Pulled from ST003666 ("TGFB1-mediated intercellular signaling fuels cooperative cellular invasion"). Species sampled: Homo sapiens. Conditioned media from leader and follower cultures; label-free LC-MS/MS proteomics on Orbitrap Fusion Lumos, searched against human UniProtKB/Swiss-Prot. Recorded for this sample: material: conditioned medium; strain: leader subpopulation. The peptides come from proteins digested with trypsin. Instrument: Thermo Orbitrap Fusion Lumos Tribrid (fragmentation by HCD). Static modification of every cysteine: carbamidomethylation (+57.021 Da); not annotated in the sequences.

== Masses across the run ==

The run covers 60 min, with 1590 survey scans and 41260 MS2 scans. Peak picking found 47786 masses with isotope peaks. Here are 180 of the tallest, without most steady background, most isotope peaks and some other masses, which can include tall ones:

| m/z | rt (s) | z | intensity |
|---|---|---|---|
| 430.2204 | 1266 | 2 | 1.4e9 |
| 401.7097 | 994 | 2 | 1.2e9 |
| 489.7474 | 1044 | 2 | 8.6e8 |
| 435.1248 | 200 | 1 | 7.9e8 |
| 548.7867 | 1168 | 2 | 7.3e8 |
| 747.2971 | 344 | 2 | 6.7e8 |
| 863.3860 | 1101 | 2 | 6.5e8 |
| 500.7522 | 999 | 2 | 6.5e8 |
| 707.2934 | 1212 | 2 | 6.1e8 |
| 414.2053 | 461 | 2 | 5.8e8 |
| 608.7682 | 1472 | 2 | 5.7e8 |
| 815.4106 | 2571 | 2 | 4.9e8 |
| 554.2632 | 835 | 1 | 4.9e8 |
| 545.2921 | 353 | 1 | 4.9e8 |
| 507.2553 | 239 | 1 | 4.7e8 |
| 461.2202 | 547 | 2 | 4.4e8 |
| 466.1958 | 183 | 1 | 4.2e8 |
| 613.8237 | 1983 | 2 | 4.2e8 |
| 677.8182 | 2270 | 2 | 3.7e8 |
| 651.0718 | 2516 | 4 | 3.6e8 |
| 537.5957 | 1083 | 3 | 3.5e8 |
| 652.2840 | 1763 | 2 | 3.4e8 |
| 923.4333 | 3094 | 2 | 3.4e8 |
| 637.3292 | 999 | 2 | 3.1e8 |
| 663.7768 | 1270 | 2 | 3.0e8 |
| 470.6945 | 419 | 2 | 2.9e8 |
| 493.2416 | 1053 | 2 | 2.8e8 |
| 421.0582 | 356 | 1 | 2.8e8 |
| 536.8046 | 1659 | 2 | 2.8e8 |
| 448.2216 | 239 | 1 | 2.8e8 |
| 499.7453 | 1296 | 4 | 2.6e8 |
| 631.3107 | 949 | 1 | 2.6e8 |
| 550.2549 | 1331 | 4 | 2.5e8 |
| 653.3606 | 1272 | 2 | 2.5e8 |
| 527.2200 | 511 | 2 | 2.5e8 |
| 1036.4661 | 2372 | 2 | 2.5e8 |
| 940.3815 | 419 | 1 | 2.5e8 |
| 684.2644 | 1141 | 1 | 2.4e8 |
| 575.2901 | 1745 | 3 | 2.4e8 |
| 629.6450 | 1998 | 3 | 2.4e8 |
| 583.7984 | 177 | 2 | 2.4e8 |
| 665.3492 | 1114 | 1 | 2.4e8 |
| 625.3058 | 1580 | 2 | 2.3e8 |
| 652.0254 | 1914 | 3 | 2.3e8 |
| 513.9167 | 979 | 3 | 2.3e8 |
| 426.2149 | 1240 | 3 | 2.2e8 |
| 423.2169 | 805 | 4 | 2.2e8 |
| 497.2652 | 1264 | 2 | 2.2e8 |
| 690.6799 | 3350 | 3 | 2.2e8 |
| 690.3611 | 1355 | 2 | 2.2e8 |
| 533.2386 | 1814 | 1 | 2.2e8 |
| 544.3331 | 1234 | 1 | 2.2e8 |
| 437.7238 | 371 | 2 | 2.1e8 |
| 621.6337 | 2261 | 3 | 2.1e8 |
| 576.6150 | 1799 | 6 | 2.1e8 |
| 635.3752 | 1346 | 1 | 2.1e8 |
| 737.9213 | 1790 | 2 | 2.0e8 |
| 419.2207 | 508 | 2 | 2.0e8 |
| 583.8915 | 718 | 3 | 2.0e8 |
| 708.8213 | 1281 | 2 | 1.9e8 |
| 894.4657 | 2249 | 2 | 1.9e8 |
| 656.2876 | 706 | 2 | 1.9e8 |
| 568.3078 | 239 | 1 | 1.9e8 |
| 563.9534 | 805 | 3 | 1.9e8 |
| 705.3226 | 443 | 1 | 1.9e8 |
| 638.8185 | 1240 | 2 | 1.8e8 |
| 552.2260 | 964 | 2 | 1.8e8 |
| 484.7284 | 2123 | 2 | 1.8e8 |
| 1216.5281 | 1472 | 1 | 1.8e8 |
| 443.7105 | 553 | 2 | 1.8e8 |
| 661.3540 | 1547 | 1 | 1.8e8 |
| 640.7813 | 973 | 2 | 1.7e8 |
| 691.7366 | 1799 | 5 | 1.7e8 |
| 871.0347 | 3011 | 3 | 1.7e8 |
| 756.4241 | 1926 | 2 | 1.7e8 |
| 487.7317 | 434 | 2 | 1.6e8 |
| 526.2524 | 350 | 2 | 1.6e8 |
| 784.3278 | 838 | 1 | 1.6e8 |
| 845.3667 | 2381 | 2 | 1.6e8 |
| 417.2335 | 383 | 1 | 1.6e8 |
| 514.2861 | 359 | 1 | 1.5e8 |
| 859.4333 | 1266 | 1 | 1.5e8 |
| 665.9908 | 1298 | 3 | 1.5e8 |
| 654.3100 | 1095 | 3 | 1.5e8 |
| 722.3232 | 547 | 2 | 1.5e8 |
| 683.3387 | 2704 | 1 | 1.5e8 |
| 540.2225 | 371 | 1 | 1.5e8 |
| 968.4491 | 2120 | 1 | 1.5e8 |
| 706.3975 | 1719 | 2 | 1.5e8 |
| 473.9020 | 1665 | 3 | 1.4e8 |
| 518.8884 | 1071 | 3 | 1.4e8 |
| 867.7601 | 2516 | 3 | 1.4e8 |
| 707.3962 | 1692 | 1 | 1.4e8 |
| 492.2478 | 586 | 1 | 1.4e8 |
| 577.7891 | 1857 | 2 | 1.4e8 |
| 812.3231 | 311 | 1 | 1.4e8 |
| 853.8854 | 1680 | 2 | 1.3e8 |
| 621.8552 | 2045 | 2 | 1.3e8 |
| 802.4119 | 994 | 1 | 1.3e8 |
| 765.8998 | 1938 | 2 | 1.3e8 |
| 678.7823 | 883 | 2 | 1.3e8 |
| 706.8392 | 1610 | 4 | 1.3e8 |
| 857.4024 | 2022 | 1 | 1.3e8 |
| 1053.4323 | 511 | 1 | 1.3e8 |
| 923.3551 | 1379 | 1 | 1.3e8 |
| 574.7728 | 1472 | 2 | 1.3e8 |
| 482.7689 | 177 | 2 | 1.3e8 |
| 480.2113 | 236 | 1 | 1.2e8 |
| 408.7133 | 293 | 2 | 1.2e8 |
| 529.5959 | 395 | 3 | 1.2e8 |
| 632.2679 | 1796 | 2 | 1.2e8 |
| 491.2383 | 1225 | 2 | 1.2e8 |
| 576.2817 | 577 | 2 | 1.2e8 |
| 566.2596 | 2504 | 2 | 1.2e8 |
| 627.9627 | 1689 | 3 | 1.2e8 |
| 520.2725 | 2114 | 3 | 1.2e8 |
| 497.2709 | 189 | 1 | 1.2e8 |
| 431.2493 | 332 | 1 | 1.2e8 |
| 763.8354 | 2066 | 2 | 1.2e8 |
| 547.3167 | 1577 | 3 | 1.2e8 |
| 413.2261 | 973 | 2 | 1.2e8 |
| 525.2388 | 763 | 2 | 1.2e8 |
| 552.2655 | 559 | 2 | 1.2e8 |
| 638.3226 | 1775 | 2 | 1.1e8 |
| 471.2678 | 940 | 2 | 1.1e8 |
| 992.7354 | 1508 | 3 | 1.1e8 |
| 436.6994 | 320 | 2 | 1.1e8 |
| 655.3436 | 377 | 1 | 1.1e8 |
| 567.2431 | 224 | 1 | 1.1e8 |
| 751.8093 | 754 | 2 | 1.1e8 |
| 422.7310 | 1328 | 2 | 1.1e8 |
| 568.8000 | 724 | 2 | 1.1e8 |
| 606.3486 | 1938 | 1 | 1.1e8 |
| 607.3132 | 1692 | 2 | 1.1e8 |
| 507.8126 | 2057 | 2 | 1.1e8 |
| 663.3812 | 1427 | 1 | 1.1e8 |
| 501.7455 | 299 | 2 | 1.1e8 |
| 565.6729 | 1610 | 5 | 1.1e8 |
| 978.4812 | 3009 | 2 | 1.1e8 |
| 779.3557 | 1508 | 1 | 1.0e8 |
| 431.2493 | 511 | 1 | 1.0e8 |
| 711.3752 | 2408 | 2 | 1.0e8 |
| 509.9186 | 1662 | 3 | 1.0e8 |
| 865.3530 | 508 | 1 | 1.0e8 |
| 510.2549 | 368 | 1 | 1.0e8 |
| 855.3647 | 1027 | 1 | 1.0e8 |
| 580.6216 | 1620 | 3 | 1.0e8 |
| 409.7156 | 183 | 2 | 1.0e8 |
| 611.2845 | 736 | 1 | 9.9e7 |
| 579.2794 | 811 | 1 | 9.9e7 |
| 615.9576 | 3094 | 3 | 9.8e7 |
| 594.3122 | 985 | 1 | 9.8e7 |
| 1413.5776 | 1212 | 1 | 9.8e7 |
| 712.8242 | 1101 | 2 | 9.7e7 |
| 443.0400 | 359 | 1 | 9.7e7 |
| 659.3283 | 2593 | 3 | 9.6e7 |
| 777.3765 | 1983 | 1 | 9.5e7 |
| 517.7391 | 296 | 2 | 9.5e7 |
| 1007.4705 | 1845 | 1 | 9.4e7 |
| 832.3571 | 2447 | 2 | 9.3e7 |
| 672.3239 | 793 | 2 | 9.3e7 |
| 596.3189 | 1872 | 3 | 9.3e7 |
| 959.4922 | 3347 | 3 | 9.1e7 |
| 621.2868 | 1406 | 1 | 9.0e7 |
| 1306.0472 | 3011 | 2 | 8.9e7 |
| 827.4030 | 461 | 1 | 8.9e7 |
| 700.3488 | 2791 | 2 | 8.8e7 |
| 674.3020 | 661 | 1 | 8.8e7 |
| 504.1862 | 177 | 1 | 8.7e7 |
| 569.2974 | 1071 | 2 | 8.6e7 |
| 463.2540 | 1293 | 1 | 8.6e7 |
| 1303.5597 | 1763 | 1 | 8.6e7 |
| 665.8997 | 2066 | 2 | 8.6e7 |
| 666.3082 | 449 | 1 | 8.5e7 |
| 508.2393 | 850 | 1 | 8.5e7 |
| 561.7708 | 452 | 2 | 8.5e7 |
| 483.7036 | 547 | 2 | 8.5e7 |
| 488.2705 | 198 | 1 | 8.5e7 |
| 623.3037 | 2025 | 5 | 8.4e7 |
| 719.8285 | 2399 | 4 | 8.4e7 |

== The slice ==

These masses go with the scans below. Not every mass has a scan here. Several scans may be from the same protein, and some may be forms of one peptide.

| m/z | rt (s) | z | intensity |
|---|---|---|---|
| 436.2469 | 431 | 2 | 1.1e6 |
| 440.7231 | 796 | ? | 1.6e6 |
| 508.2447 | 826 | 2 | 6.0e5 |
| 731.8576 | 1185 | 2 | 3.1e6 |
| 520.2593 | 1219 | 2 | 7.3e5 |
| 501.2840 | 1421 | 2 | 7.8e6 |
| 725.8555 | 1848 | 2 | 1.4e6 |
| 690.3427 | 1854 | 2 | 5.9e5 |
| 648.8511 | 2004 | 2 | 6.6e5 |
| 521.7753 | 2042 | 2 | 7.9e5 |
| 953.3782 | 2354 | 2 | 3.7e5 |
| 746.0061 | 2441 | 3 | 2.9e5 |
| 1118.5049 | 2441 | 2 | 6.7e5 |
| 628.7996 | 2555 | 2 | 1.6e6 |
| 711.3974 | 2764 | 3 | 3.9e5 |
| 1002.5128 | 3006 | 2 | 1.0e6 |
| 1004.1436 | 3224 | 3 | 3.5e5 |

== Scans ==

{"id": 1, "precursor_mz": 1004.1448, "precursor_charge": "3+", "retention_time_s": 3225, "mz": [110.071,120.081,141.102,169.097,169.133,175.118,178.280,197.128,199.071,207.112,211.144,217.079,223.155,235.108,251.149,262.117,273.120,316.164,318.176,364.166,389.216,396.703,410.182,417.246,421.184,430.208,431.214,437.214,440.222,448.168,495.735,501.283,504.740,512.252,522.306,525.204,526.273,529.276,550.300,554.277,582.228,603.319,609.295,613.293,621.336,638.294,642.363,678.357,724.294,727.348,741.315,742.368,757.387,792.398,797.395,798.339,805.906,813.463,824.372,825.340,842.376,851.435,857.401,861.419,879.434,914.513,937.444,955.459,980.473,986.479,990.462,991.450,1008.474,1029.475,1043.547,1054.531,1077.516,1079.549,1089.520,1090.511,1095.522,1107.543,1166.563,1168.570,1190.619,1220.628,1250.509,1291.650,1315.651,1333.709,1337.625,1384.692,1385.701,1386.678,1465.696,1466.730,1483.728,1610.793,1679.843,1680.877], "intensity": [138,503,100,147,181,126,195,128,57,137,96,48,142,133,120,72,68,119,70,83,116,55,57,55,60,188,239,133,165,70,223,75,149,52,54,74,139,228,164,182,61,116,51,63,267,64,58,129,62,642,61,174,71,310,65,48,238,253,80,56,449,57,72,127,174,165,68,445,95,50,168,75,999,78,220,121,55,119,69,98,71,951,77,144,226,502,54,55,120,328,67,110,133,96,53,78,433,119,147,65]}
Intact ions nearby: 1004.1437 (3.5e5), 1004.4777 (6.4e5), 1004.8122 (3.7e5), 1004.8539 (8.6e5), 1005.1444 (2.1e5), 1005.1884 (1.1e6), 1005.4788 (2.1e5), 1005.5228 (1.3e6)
Ranking:
* FSFSGNTLVSSSADPEGHFETPIWIER 0.99
Source protein: Neutral alpha-glucosidase AB (GANAB, Q14697)
Peak identities: 120.08 = imm(F), 813.46 = y(6), 805.91 = y(13)^2+, 1190.62 = y(9), 1043.55 = y(8), 914.51 = y(7), 110.07 = imm(H), 207.11 = a(2), 1385.70 = y(11) M+1, 235.11 = b(2), 175.12 = y(1), 1610.79 = y(13), 603.32 = y(4), 1384.69 = y(11), 364.17 = b(3)-H2O, 1029.48 = y(18)^2+, 757.39 = y(12)^2+, 797.40 = y(13)-NH3^2+, 724.29 = b(7)-NH3, 741.32 = b(7), 417.25 = y(3)

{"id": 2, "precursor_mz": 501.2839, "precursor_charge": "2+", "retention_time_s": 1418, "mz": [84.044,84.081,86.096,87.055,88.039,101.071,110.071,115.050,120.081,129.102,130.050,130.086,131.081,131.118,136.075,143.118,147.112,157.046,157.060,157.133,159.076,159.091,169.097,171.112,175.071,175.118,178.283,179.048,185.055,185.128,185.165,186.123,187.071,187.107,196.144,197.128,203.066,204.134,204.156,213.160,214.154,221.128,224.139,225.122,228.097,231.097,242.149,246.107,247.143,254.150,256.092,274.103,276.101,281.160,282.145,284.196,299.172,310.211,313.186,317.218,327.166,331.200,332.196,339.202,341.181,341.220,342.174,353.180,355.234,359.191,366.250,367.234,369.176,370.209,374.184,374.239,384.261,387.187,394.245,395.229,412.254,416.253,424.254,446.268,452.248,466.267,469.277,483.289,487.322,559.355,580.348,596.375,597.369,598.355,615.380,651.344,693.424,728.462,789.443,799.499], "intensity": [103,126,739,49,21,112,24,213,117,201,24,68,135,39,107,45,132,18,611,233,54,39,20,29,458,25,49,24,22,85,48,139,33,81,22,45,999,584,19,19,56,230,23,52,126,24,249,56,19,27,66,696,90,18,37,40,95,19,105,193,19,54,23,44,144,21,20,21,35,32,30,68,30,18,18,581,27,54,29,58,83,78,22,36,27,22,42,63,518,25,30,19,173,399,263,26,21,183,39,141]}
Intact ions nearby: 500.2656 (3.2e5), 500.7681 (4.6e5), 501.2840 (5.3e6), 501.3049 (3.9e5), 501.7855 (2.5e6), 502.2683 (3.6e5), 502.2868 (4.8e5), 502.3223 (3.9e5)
Ranking:
* SDALQLGLGK 0.99
Source protein: Urokinase-type plasminogen activator (PLAU, P00749)
Peak identities: 203.07 = b(2), 86.10 = imm(L/I), 274.10 = b(3), 204.13 = y(2), 374.24 = y(4), 487.32 = y(5), 175.07 = a(2), 598.36 = y(6)-NH3, 615.38 = y(6), 242.15 = LQ internal, 157.13 = AL-CO internal, 129.10 = y(1)-H2O, 317.22 = y(3), 728.46 = y(7), 799.50 = y(8), 186.12 = y(2)-H2O, 147.11 = y(1), 84.08 = imm(K-NH3), 101.07 = imm(Q), 313.19 = ALQ internal, 84.04 = imm(Q-NH3), 299.17 = QLG internal, 185.13 = AL internal, 412.25 = LQLG internal, 187.11 = y(2)-NH3, 130.09 = y(1)-NH3, 256.09 = b(3)-H2O, 246.11 = a(3), 214.15 = LQ-CO internal, 387.19 = b(4), 159.08 = DA-CO internal, 143.12 = LG-CO internal, 284.20 = LGL internal, 355.23 = LQL internal, 187.07 = DA internal, 359.19 = a(4), 369.18 = b(4)-H2O, 171.11 = LG internal, 185.06 = b(2)-H2O, 88.04 = imm(D), 341.22 = LGLG internal

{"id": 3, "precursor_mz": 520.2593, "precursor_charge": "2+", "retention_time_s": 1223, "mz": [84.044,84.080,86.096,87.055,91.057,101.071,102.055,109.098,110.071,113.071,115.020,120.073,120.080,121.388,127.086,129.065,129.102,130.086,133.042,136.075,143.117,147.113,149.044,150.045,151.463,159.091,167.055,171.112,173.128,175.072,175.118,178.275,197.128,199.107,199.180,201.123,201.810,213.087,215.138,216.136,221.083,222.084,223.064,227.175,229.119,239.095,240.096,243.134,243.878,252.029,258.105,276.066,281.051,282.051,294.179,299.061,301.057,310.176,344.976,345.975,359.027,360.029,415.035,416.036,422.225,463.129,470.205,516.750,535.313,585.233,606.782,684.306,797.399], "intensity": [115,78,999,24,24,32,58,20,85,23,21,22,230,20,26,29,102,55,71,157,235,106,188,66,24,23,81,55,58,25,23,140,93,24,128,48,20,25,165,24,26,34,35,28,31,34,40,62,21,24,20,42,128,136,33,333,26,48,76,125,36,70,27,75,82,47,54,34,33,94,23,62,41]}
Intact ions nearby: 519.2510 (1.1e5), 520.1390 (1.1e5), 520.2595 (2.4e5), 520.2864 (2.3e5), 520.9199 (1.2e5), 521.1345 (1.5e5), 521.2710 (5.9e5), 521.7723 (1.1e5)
Ranking:
* ELLVDCYK 0.90
Source protein: Protein phosphatase 1 regulatory subunit 14B (PPP1R14B, Q96C90) (or a close relative)
Peak identities: 86.10 = imm(L/I), 215.14 = a(2), 136.08 = imm(Y), 84.04 = imm(E-H2O), 147.11 = y(1), 129.10 = y(1)-H2O, 585.23 = y(4), 84.08 = imm(K-NH3), 133.04 = imm(C(cam)), 684.31 = y(5), 243.13 = b(2), 102.06 = a(1), 130.09 = y(1)-NH3, 470.21 = y(3), 310.18 = y(2)

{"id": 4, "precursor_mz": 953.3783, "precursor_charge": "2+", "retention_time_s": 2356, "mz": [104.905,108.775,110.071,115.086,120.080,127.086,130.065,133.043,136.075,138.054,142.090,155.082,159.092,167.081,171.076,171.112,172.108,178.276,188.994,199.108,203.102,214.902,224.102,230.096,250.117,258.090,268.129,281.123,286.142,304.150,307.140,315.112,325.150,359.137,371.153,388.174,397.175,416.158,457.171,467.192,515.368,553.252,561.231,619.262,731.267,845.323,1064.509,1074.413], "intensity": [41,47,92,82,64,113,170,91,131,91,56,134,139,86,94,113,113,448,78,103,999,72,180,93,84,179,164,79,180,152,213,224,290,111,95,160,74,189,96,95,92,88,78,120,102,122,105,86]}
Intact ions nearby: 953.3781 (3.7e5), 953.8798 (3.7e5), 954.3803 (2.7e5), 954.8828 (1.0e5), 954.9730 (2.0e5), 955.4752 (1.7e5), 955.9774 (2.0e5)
Ranking:
* GGPGSECAEWAWGPCTPS 0.60
* other 0.40
Source protein: Midkine (MDK, P21741), if the peptide is right
Peak identities: 203.10 = y(2), 315.11 = GPC internal, 416.16 = GPCT internal, 286.14 = y(3)-H2O, 304.15 = y(3), 159.09 = imm(W), 845.32 = b(9), 359.14 = PCT internal, 371.15 = PGSE internal, 467.19 = b(6)-H2O, 133.04 = imm(C(cam)), 561.23 = y(5)

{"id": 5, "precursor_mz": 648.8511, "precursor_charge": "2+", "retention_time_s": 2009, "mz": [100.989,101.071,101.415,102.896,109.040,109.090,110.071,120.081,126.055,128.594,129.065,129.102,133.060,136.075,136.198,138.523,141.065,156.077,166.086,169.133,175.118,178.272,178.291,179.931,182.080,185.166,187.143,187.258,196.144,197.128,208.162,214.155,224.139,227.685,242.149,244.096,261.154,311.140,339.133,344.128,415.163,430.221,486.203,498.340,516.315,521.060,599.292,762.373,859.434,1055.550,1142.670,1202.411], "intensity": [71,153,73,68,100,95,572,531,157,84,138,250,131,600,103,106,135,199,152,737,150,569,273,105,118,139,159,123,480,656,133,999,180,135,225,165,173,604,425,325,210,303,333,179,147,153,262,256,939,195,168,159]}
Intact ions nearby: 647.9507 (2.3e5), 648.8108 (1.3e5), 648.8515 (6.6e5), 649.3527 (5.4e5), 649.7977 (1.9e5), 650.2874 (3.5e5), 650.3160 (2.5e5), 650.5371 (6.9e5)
Ranking:
* QLPVPMDAALNK 0.80
* other 0.20
Source protein: Ubiquitin carboxyl-terminal hydrolase 5 (USP5, P45974), if the peptide is right
Peak identities: 214.16 = a(2), 859.43 = y(8), 486.20 = PMDAA internal, 344.13 = PMD internal, 430.22 = y(8)^2+, 762.37 = y(7), 129.10 = y(1)-H2O, 242.15 = b(2), 415.16 = PMDA internal, 1055.55 = y(10), 224.14 = b(2)-H2O, 261.15 = y(2), 101.07 = a(1), 516.32 = y(5)

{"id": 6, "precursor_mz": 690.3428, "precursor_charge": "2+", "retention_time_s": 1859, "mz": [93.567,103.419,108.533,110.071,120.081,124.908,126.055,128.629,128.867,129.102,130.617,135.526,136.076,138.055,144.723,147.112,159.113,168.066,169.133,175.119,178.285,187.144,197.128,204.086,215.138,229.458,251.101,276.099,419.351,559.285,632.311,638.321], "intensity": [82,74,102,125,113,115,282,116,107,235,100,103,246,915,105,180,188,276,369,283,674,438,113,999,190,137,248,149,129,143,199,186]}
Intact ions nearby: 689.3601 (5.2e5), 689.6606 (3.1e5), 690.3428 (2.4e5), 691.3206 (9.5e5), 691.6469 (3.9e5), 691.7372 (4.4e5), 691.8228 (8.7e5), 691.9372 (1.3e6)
Ranking: unknown

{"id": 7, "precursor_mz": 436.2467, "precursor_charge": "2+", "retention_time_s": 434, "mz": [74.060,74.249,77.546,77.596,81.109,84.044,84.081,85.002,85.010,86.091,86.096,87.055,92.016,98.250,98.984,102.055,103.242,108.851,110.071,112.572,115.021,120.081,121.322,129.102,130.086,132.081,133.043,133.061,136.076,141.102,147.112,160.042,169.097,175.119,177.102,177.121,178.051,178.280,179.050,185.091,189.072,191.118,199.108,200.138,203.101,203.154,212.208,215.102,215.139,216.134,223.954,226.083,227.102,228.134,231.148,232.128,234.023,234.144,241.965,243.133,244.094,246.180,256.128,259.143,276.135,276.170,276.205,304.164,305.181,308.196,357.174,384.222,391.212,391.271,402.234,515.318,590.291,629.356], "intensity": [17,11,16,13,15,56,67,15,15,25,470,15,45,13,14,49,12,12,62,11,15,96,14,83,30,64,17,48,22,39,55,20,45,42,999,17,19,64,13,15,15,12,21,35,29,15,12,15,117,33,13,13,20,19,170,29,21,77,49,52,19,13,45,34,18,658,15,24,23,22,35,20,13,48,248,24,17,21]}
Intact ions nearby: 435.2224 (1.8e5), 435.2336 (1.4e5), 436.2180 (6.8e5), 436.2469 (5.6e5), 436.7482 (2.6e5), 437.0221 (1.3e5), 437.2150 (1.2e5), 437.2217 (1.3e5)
Ranking:
* LENLPASK 0.99
Source protein: Actin-related protein 2/3 complex subunit 2 (ARPC2, O15144)
Peak identities: 86.10 = imm(L/I), 402.23 = y(4), 215.14 = a(2), 129.10 = y(1)-H2O, 234.14 = y(2), 84.08 = imm(K-NH3), 84.04 = imm(E-H2O), 147.11 = y(1), 243.13 = b(2), 102.06 = imm(E), 256.13 = PAS internal, 357.17 = b(3), 216.13 = y(2)-H2O, 130.09 = y(1)-NH3, 515.32 = y(5), 305.18 = y(3), 629.36 = y(6), 384.22 = y(4)-H2O, 87.06 = imm(N)

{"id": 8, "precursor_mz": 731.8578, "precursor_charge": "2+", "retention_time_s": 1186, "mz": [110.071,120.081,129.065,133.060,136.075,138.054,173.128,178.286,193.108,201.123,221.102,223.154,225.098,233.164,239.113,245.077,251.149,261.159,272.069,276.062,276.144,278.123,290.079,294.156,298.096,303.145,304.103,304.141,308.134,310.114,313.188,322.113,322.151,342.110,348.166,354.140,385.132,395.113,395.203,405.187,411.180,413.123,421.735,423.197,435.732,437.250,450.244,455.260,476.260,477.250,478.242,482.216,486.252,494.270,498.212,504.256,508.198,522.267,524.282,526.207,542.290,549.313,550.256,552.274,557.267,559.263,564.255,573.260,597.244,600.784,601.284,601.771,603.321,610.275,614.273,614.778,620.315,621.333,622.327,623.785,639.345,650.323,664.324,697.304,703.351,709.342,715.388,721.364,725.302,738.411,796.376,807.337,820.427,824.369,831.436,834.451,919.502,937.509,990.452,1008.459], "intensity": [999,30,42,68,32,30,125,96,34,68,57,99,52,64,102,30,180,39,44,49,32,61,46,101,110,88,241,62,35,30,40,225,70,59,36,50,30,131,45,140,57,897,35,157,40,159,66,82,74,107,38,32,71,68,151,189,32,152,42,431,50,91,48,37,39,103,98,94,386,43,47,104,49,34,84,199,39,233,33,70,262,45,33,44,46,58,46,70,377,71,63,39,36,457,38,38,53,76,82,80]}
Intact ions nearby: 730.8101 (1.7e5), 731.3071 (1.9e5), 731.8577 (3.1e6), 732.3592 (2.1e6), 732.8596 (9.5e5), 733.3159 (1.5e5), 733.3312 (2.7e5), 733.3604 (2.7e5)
Ranking:
* TGGTPKPVDCFQR 0.60
* TGGTPKVPDCFQR 0.10
* other 0.30
The order of two neighbouring residues is in doubt.
Peak identities, assuming the first: 824.37 = y(6), 725.30 = y(5), 639.35 = b(7), 621.33 = b(7)-H2O, 738.41 = b(8), 450.24 = y(3), 542.29 = b(6), 524.28 = b(6)-H2O, 807.34 = y(6)-NH3, 610.28 = y(4), 120.08 = imm(F)

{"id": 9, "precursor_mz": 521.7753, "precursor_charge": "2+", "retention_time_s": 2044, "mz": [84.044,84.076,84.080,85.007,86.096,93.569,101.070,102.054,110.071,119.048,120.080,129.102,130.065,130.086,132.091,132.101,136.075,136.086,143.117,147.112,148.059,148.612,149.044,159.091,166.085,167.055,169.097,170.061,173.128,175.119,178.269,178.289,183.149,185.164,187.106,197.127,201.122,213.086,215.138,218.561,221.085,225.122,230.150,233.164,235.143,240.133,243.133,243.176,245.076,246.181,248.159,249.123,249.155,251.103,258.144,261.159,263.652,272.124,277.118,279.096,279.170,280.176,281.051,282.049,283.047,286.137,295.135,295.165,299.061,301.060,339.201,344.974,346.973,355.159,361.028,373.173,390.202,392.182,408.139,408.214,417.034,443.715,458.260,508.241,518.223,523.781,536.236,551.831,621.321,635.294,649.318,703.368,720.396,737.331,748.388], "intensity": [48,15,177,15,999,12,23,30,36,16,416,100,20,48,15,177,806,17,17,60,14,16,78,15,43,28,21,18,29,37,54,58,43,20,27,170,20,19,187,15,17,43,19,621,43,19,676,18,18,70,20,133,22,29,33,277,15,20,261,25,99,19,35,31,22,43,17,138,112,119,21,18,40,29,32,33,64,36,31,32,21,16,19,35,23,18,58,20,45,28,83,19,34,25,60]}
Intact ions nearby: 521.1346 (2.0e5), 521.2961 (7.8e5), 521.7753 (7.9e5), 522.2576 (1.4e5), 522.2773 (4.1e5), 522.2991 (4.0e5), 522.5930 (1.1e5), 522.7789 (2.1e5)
Ranking:
* KEDYIVYL 0.70
* other 0.30
Source protein: Urokinase-type plasminogen activator (PLAU, P00749), if the peptide is right
Peak identities: 86.10 = imm(L/I), 136.08 = imm(Y), 132.10 = y(1), 84.08 = imm(K-NH3), 295.17 = y(2), 649.32 = b(5), 748.39 = b(6), 536.24 = b(4), 84.04 = imm(E-H2O), 621.32 = a(5), 392.18 = DYI internal, 508.24 = a(4), 720.40 = a(6), 258.14 = b(2), 373.17 = b(3), 408.14 = EDY internal, 102.05 = imm(E), 355.16 = b(3)-H2O, 518.22 = b(4)-H2O, 240.13 = b(2)-H2O, 230.15 = a(2)

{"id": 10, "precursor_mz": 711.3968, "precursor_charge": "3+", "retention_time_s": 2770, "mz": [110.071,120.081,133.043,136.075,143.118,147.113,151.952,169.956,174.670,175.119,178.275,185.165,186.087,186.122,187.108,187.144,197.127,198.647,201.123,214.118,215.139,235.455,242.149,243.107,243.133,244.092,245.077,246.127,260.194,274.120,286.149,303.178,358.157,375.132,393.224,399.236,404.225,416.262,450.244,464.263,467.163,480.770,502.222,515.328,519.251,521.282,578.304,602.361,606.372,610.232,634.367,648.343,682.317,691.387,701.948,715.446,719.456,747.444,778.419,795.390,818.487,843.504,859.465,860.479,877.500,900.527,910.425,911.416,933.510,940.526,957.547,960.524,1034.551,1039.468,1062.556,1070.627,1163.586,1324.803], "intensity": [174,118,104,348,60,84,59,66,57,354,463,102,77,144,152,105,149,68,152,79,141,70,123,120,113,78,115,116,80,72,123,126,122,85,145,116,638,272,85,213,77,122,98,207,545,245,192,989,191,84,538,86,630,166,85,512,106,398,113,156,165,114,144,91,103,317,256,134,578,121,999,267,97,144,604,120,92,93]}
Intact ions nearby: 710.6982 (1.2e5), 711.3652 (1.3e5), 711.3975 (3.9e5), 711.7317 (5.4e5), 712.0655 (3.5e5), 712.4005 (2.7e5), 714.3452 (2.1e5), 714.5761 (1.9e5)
Ranking:
* AAIHAGIIADELGGQISVLQR 0.99
Source protein: Discoidin, CUB and LCCL domain-containing protein 1 (DCBLD1, Q8N8Z6)
Peak identities: 957.55 = y(9), 602.36 = y(5), 1062.56 = b(11), 933.51 = b(10), 634.37 = b(7), 715.45 = y(6), 747.44 = b(8), 175.12 = y(1), 900.53 = y(8), 416.26 = y(3), 521.28 = b(6), 464.26 = b(5), 515.33 = y(4), 606.37 = a(7), 110.07 = imm(H), 818.49 = b(9), 201.12 = IS internal, 187.11 = SV internal, 393.22 = b(4), 215.14 = EL-CO internal, 303.18 = y(2), 242.15 = QI internal, 286.15 = y(2)-NH3, 940.53 = y(9)-NH3, 243.11 = GGQ internal, 1070.63 = y(10), 399.24 = y(3)-NH3, 245.08 = DE internal, 843.50 = y(7), 243.13 = EL internal, 719.46 = a(8), 186.09 = GQ internal

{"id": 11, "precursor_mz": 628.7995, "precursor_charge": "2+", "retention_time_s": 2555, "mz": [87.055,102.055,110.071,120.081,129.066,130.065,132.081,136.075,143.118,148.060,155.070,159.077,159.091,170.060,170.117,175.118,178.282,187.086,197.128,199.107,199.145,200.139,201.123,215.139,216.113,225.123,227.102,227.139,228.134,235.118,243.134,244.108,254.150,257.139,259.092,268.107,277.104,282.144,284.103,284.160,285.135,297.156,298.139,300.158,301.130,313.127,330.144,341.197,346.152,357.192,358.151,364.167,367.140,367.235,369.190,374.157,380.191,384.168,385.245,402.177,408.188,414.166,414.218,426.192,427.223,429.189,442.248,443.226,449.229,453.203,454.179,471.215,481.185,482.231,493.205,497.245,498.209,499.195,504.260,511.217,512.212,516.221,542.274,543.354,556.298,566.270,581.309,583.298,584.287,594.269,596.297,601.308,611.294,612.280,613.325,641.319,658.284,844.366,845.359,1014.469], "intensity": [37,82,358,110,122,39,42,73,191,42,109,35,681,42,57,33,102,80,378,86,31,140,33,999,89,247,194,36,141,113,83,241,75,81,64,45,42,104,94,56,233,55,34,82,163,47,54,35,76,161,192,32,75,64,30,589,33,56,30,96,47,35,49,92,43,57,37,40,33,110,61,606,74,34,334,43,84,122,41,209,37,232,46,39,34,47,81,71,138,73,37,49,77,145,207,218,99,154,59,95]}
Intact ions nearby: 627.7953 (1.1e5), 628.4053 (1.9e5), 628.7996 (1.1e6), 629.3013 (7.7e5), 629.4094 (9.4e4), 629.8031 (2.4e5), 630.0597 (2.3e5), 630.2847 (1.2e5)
Ranking:
* EIGLWFHPEE 0.99
Source protein: Nucleoside diphosphate kinase A (NME1, P15531)
Peak identities: 215.14 = a(2), 159.09 = imm(W), 471.22 = WFH internal, 374.16 = y(3), 110.07 = imm(H), 493.21 = y(4)-H2O, 225.12 = b(2)-H2O, 511.22 = y(4), 357.19 = GLW internal, 844.37 = y(6), 120.08 = imm(F), 282.14 = b(3)-H2O, 658.28 = y(5), 1014.47 = y(8), 243.13 = b(2), 300.16 = b(3), 102.06 = a(1), 581.31 = b(5)-H2O, 259.09 = y(2)-H2O, 148.06 = y(1), 277.10 = y(2), 504.26 = GLWF internal

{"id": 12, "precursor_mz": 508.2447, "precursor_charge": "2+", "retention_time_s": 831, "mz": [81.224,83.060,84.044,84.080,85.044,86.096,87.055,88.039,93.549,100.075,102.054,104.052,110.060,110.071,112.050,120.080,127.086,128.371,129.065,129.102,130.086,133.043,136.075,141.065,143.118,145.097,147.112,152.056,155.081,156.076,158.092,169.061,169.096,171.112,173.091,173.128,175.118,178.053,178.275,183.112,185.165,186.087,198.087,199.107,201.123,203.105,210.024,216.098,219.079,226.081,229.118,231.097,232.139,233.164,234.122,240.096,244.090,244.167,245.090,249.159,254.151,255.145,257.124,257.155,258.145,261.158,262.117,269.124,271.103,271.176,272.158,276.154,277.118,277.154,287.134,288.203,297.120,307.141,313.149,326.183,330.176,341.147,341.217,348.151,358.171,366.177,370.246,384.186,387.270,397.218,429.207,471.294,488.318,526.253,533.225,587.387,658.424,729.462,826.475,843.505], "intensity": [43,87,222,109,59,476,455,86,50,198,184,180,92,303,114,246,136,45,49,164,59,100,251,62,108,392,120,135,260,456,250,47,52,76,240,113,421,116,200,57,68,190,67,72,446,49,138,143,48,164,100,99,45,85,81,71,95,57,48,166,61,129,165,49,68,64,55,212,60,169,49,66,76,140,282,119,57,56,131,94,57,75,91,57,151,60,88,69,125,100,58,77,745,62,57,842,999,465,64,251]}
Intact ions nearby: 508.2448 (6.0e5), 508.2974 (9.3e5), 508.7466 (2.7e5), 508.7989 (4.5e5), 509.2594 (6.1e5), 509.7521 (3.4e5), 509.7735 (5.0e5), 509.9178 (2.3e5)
Ranking:
* VENFEAAVH 0.80
* other 0.20
Source protein: Small glutamine-rich tetratricopeptide repeat-containing protein alpha (SGTA, O43765), if the peptide is right
Peak identities: 156.08 = y(1), 87.06 = imm(N), 201.12 = a(2), 110.07 = imm(H), 120.08 = imm(F), 84.04 = imm(E-H2O), 102.05 = imm(E), 255.15 = y(2), 229.12 = b(2), 397.22 = y(4), 326.18 = y(3)

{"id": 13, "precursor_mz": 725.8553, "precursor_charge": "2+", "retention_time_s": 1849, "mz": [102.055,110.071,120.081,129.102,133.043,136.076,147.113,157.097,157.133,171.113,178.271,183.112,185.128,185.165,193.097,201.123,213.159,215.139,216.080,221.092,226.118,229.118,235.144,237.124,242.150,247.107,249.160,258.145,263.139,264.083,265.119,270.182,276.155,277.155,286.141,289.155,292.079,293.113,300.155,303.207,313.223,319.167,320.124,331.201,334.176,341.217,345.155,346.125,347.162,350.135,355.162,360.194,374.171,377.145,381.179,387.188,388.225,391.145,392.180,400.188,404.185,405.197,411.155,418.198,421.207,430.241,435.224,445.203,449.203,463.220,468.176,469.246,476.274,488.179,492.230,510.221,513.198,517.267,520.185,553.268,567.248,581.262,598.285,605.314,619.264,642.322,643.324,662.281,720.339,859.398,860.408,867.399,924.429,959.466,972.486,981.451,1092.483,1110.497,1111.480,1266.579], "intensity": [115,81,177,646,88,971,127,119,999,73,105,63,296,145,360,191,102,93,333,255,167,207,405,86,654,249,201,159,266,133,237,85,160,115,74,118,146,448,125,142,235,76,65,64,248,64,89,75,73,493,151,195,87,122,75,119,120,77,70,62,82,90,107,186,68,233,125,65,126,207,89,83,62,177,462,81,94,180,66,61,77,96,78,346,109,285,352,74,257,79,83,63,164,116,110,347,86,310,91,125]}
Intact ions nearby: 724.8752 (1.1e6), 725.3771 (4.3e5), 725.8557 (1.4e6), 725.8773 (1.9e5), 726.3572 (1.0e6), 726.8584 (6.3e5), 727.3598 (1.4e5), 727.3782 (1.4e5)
Ranking:
* AIGVEGGFDLSEEK 0.99
Source protein: Ubiquitin carboxyl-terminal hydrolase 5 (USP5, P45974)
Peak identities: 157.13 = a(2), 242.15 = b(3), 129.10 = y(1)-H2O, 492.23 = y(4), 981.45 = y(9), 605.31 = y(5), 1110.50 = y(10), 185.13 = b(2), 720.34 = y(6), 313.22 = a(4), 463.22 = FDLS internal, 120.08 = imm(F), 924.43 = y(8), 276.16 = y(2), 258.15 = y(2)-H2O, 147.11 = y(1), 1266.58 = y(12), 377.15 = GGFD internal, 387.19 = y(3)-H2O, 102.06 = imm(E), 405.20 = y(3), 1092.48 = y(10)-H2O, 270.18 = IGV internal, 346.13 = SEE internal, 286.14 = GVE internal, 320.12 = GFD internal, 341.22 = b(4), 867.40 = y(7)

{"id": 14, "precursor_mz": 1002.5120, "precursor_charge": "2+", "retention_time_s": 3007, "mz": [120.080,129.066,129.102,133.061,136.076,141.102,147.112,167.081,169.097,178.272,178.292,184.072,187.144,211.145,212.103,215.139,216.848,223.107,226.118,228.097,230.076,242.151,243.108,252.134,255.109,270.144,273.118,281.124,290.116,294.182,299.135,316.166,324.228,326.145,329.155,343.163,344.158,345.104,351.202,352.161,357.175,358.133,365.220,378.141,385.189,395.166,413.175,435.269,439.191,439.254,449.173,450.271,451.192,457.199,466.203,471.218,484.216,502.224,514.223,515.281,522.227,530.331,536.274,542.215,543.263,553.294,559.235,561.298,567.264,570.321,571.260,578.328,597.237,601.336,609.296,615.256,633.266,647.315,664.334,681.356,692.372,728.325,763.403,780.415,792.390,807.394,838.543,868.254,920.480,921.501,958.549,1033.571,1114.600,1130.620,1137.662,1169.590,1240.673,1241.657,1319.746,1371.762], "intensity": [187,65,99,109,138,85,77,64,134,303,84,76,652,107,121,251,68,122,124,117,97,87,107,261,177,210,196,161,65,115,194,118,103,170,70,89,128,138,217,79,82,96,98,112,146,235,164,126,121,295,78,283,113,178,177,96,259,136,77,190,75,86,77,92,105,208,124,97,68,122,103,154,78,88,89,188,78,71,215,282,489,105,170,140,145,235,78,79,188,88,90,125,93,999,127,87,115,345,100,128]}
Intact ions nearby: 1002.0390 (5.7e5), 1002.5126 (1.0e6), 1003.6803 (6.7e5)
Ranking:
* AGGSASAMLQPLLDNQVGFK 0.99
Source protein: Proteasome subunit beta type-1 (PSMB1, P20618)
Peak identities: 1130.62 = y(10), 692.37 = y(6), 1241.66 = y(11)-NH3, 439.25 = PLLD internal, 450.27 = y(4), 681.36 = PLLDNQ internal, 484.22 = b(7)-H2O, 807.39 = y(7), 351.20 = y(3), 553.29 = PLLDN internal, 273.12 = b(4), 615.26 = b(8)-H2O, 920.48 = y(8), 120.08 = imm(F), 255.11 = b(4)-H2O, 326.15 = b(5)-H2O, 413.18 = b(6)-H2O, 578.33 = y(5), 502.22 = b(7), 1371.76 = y(12), 344.16 = b(5), 1033.57 = y(9), 1240.67 = y(11)-H2O, 294.18 = y(2), 324.23 = PLL internal, 129.10 = y(1)-H2O, 561.30 = y(5)-NH3, 471.22 = LDNQ internal, 358.13 = DNQ internal, 343.16 = LDN internal, 633.27 = b(8), 147.11 = y(1), 290.12 = SAM internal, 129.07 = b(2)

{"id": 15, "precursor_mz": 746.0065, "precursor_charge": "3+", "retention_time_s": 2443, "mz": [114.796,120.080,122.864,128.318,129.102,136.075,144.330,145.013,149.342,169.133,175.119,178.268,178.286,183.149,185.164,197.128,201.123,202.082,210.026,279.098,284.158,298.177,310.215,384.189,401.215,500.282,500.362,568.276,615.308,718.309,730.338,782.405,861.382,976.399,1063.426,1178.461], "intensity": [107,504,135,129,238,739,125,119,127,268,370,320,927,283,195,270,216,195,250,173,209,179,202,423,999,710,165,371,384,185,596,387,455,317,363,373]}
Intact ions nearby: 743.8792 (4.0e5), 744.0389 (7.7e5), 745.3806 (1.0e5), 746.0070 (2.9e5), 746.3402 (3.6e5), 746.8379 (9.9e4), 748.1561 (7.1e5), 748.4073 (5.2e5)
Ranking:
* SGGSPLSPVIYDSDMDDVPER 0.99
Source protein: Seizure 6-like protein 2 (SEZ6L2, Q6UXD5)
Peak identities: 401.22 = y(3), 136.08 = imm(Y), 500.28 = y(4), 730.34 = y(6), 861.38 = y(7), 384.19 = y(3)-NH3, 782.41 = b(9), 615.31 = y(5), 1178.46 = y(10), 568.28 = b(7)-H2O, 175.12 = y(1), 1063.43 = y(9), 976.40 = y(8), 197.13 = PV internal, 169.13 = PV-CO internal, 201.12 = LS internal, 284.16 = SPV internal, 310.22 = PVI internal, 202.08 = b(3), 298.18 = SPL internal, 279.10 = YD internal

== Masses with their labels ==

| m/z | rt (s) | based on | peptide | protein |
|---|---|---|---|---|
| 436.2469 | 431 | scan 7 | LENLPASK | ARPC2 |
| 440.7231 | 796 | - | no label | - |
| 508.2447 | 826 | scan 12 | VENFEAAVH (uncertain) | SGTA, if the peptide is right |
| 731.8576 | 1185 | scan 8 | TGGTPKPVDCFQR (uncertain) | - |
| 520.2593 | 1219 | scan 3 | ELLVDCYK | PPP1R14B (or a close relative) |
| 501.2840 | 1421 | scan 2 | SDALQLGLGK | PLAU |
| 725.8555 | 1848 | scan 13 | AIGVEGGFDLSEEK | USP5 |
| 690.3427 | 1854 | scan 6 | no label | - |
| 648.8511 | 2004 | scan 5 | QLPVPMDAALNK (uncertain) | USP5, if the peptide is right |
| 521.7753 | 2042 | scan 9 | KEDYIVYL (uncertain) | PLAU, if the peptide is right |
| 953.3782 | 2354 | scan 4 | GGPGSECAEWAWGPCTPS (uncertain) | MDK, if the peptide is right |
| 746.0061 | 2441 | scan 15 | SGGSPLSPVIYDSDMDDVPER | SEZ6L2 |
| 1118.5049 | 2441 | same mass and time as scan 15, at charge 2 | SGGSPLSPVIYDSDMDDVPER | SEZ6L2 |
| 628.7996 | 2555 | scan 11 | EIGLWFHPEE | NME1 |
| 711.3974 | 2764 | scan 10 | AAIHAGIIADELGGQISVLQR | DCBLD1 |
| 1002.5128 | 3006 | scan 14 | AGGSASAMLQPLLDNQVGFK | PSMB1 |
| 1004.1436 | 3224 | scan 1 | FSFSGNTLVSSSADPEGHFETPIWIER | GANAB |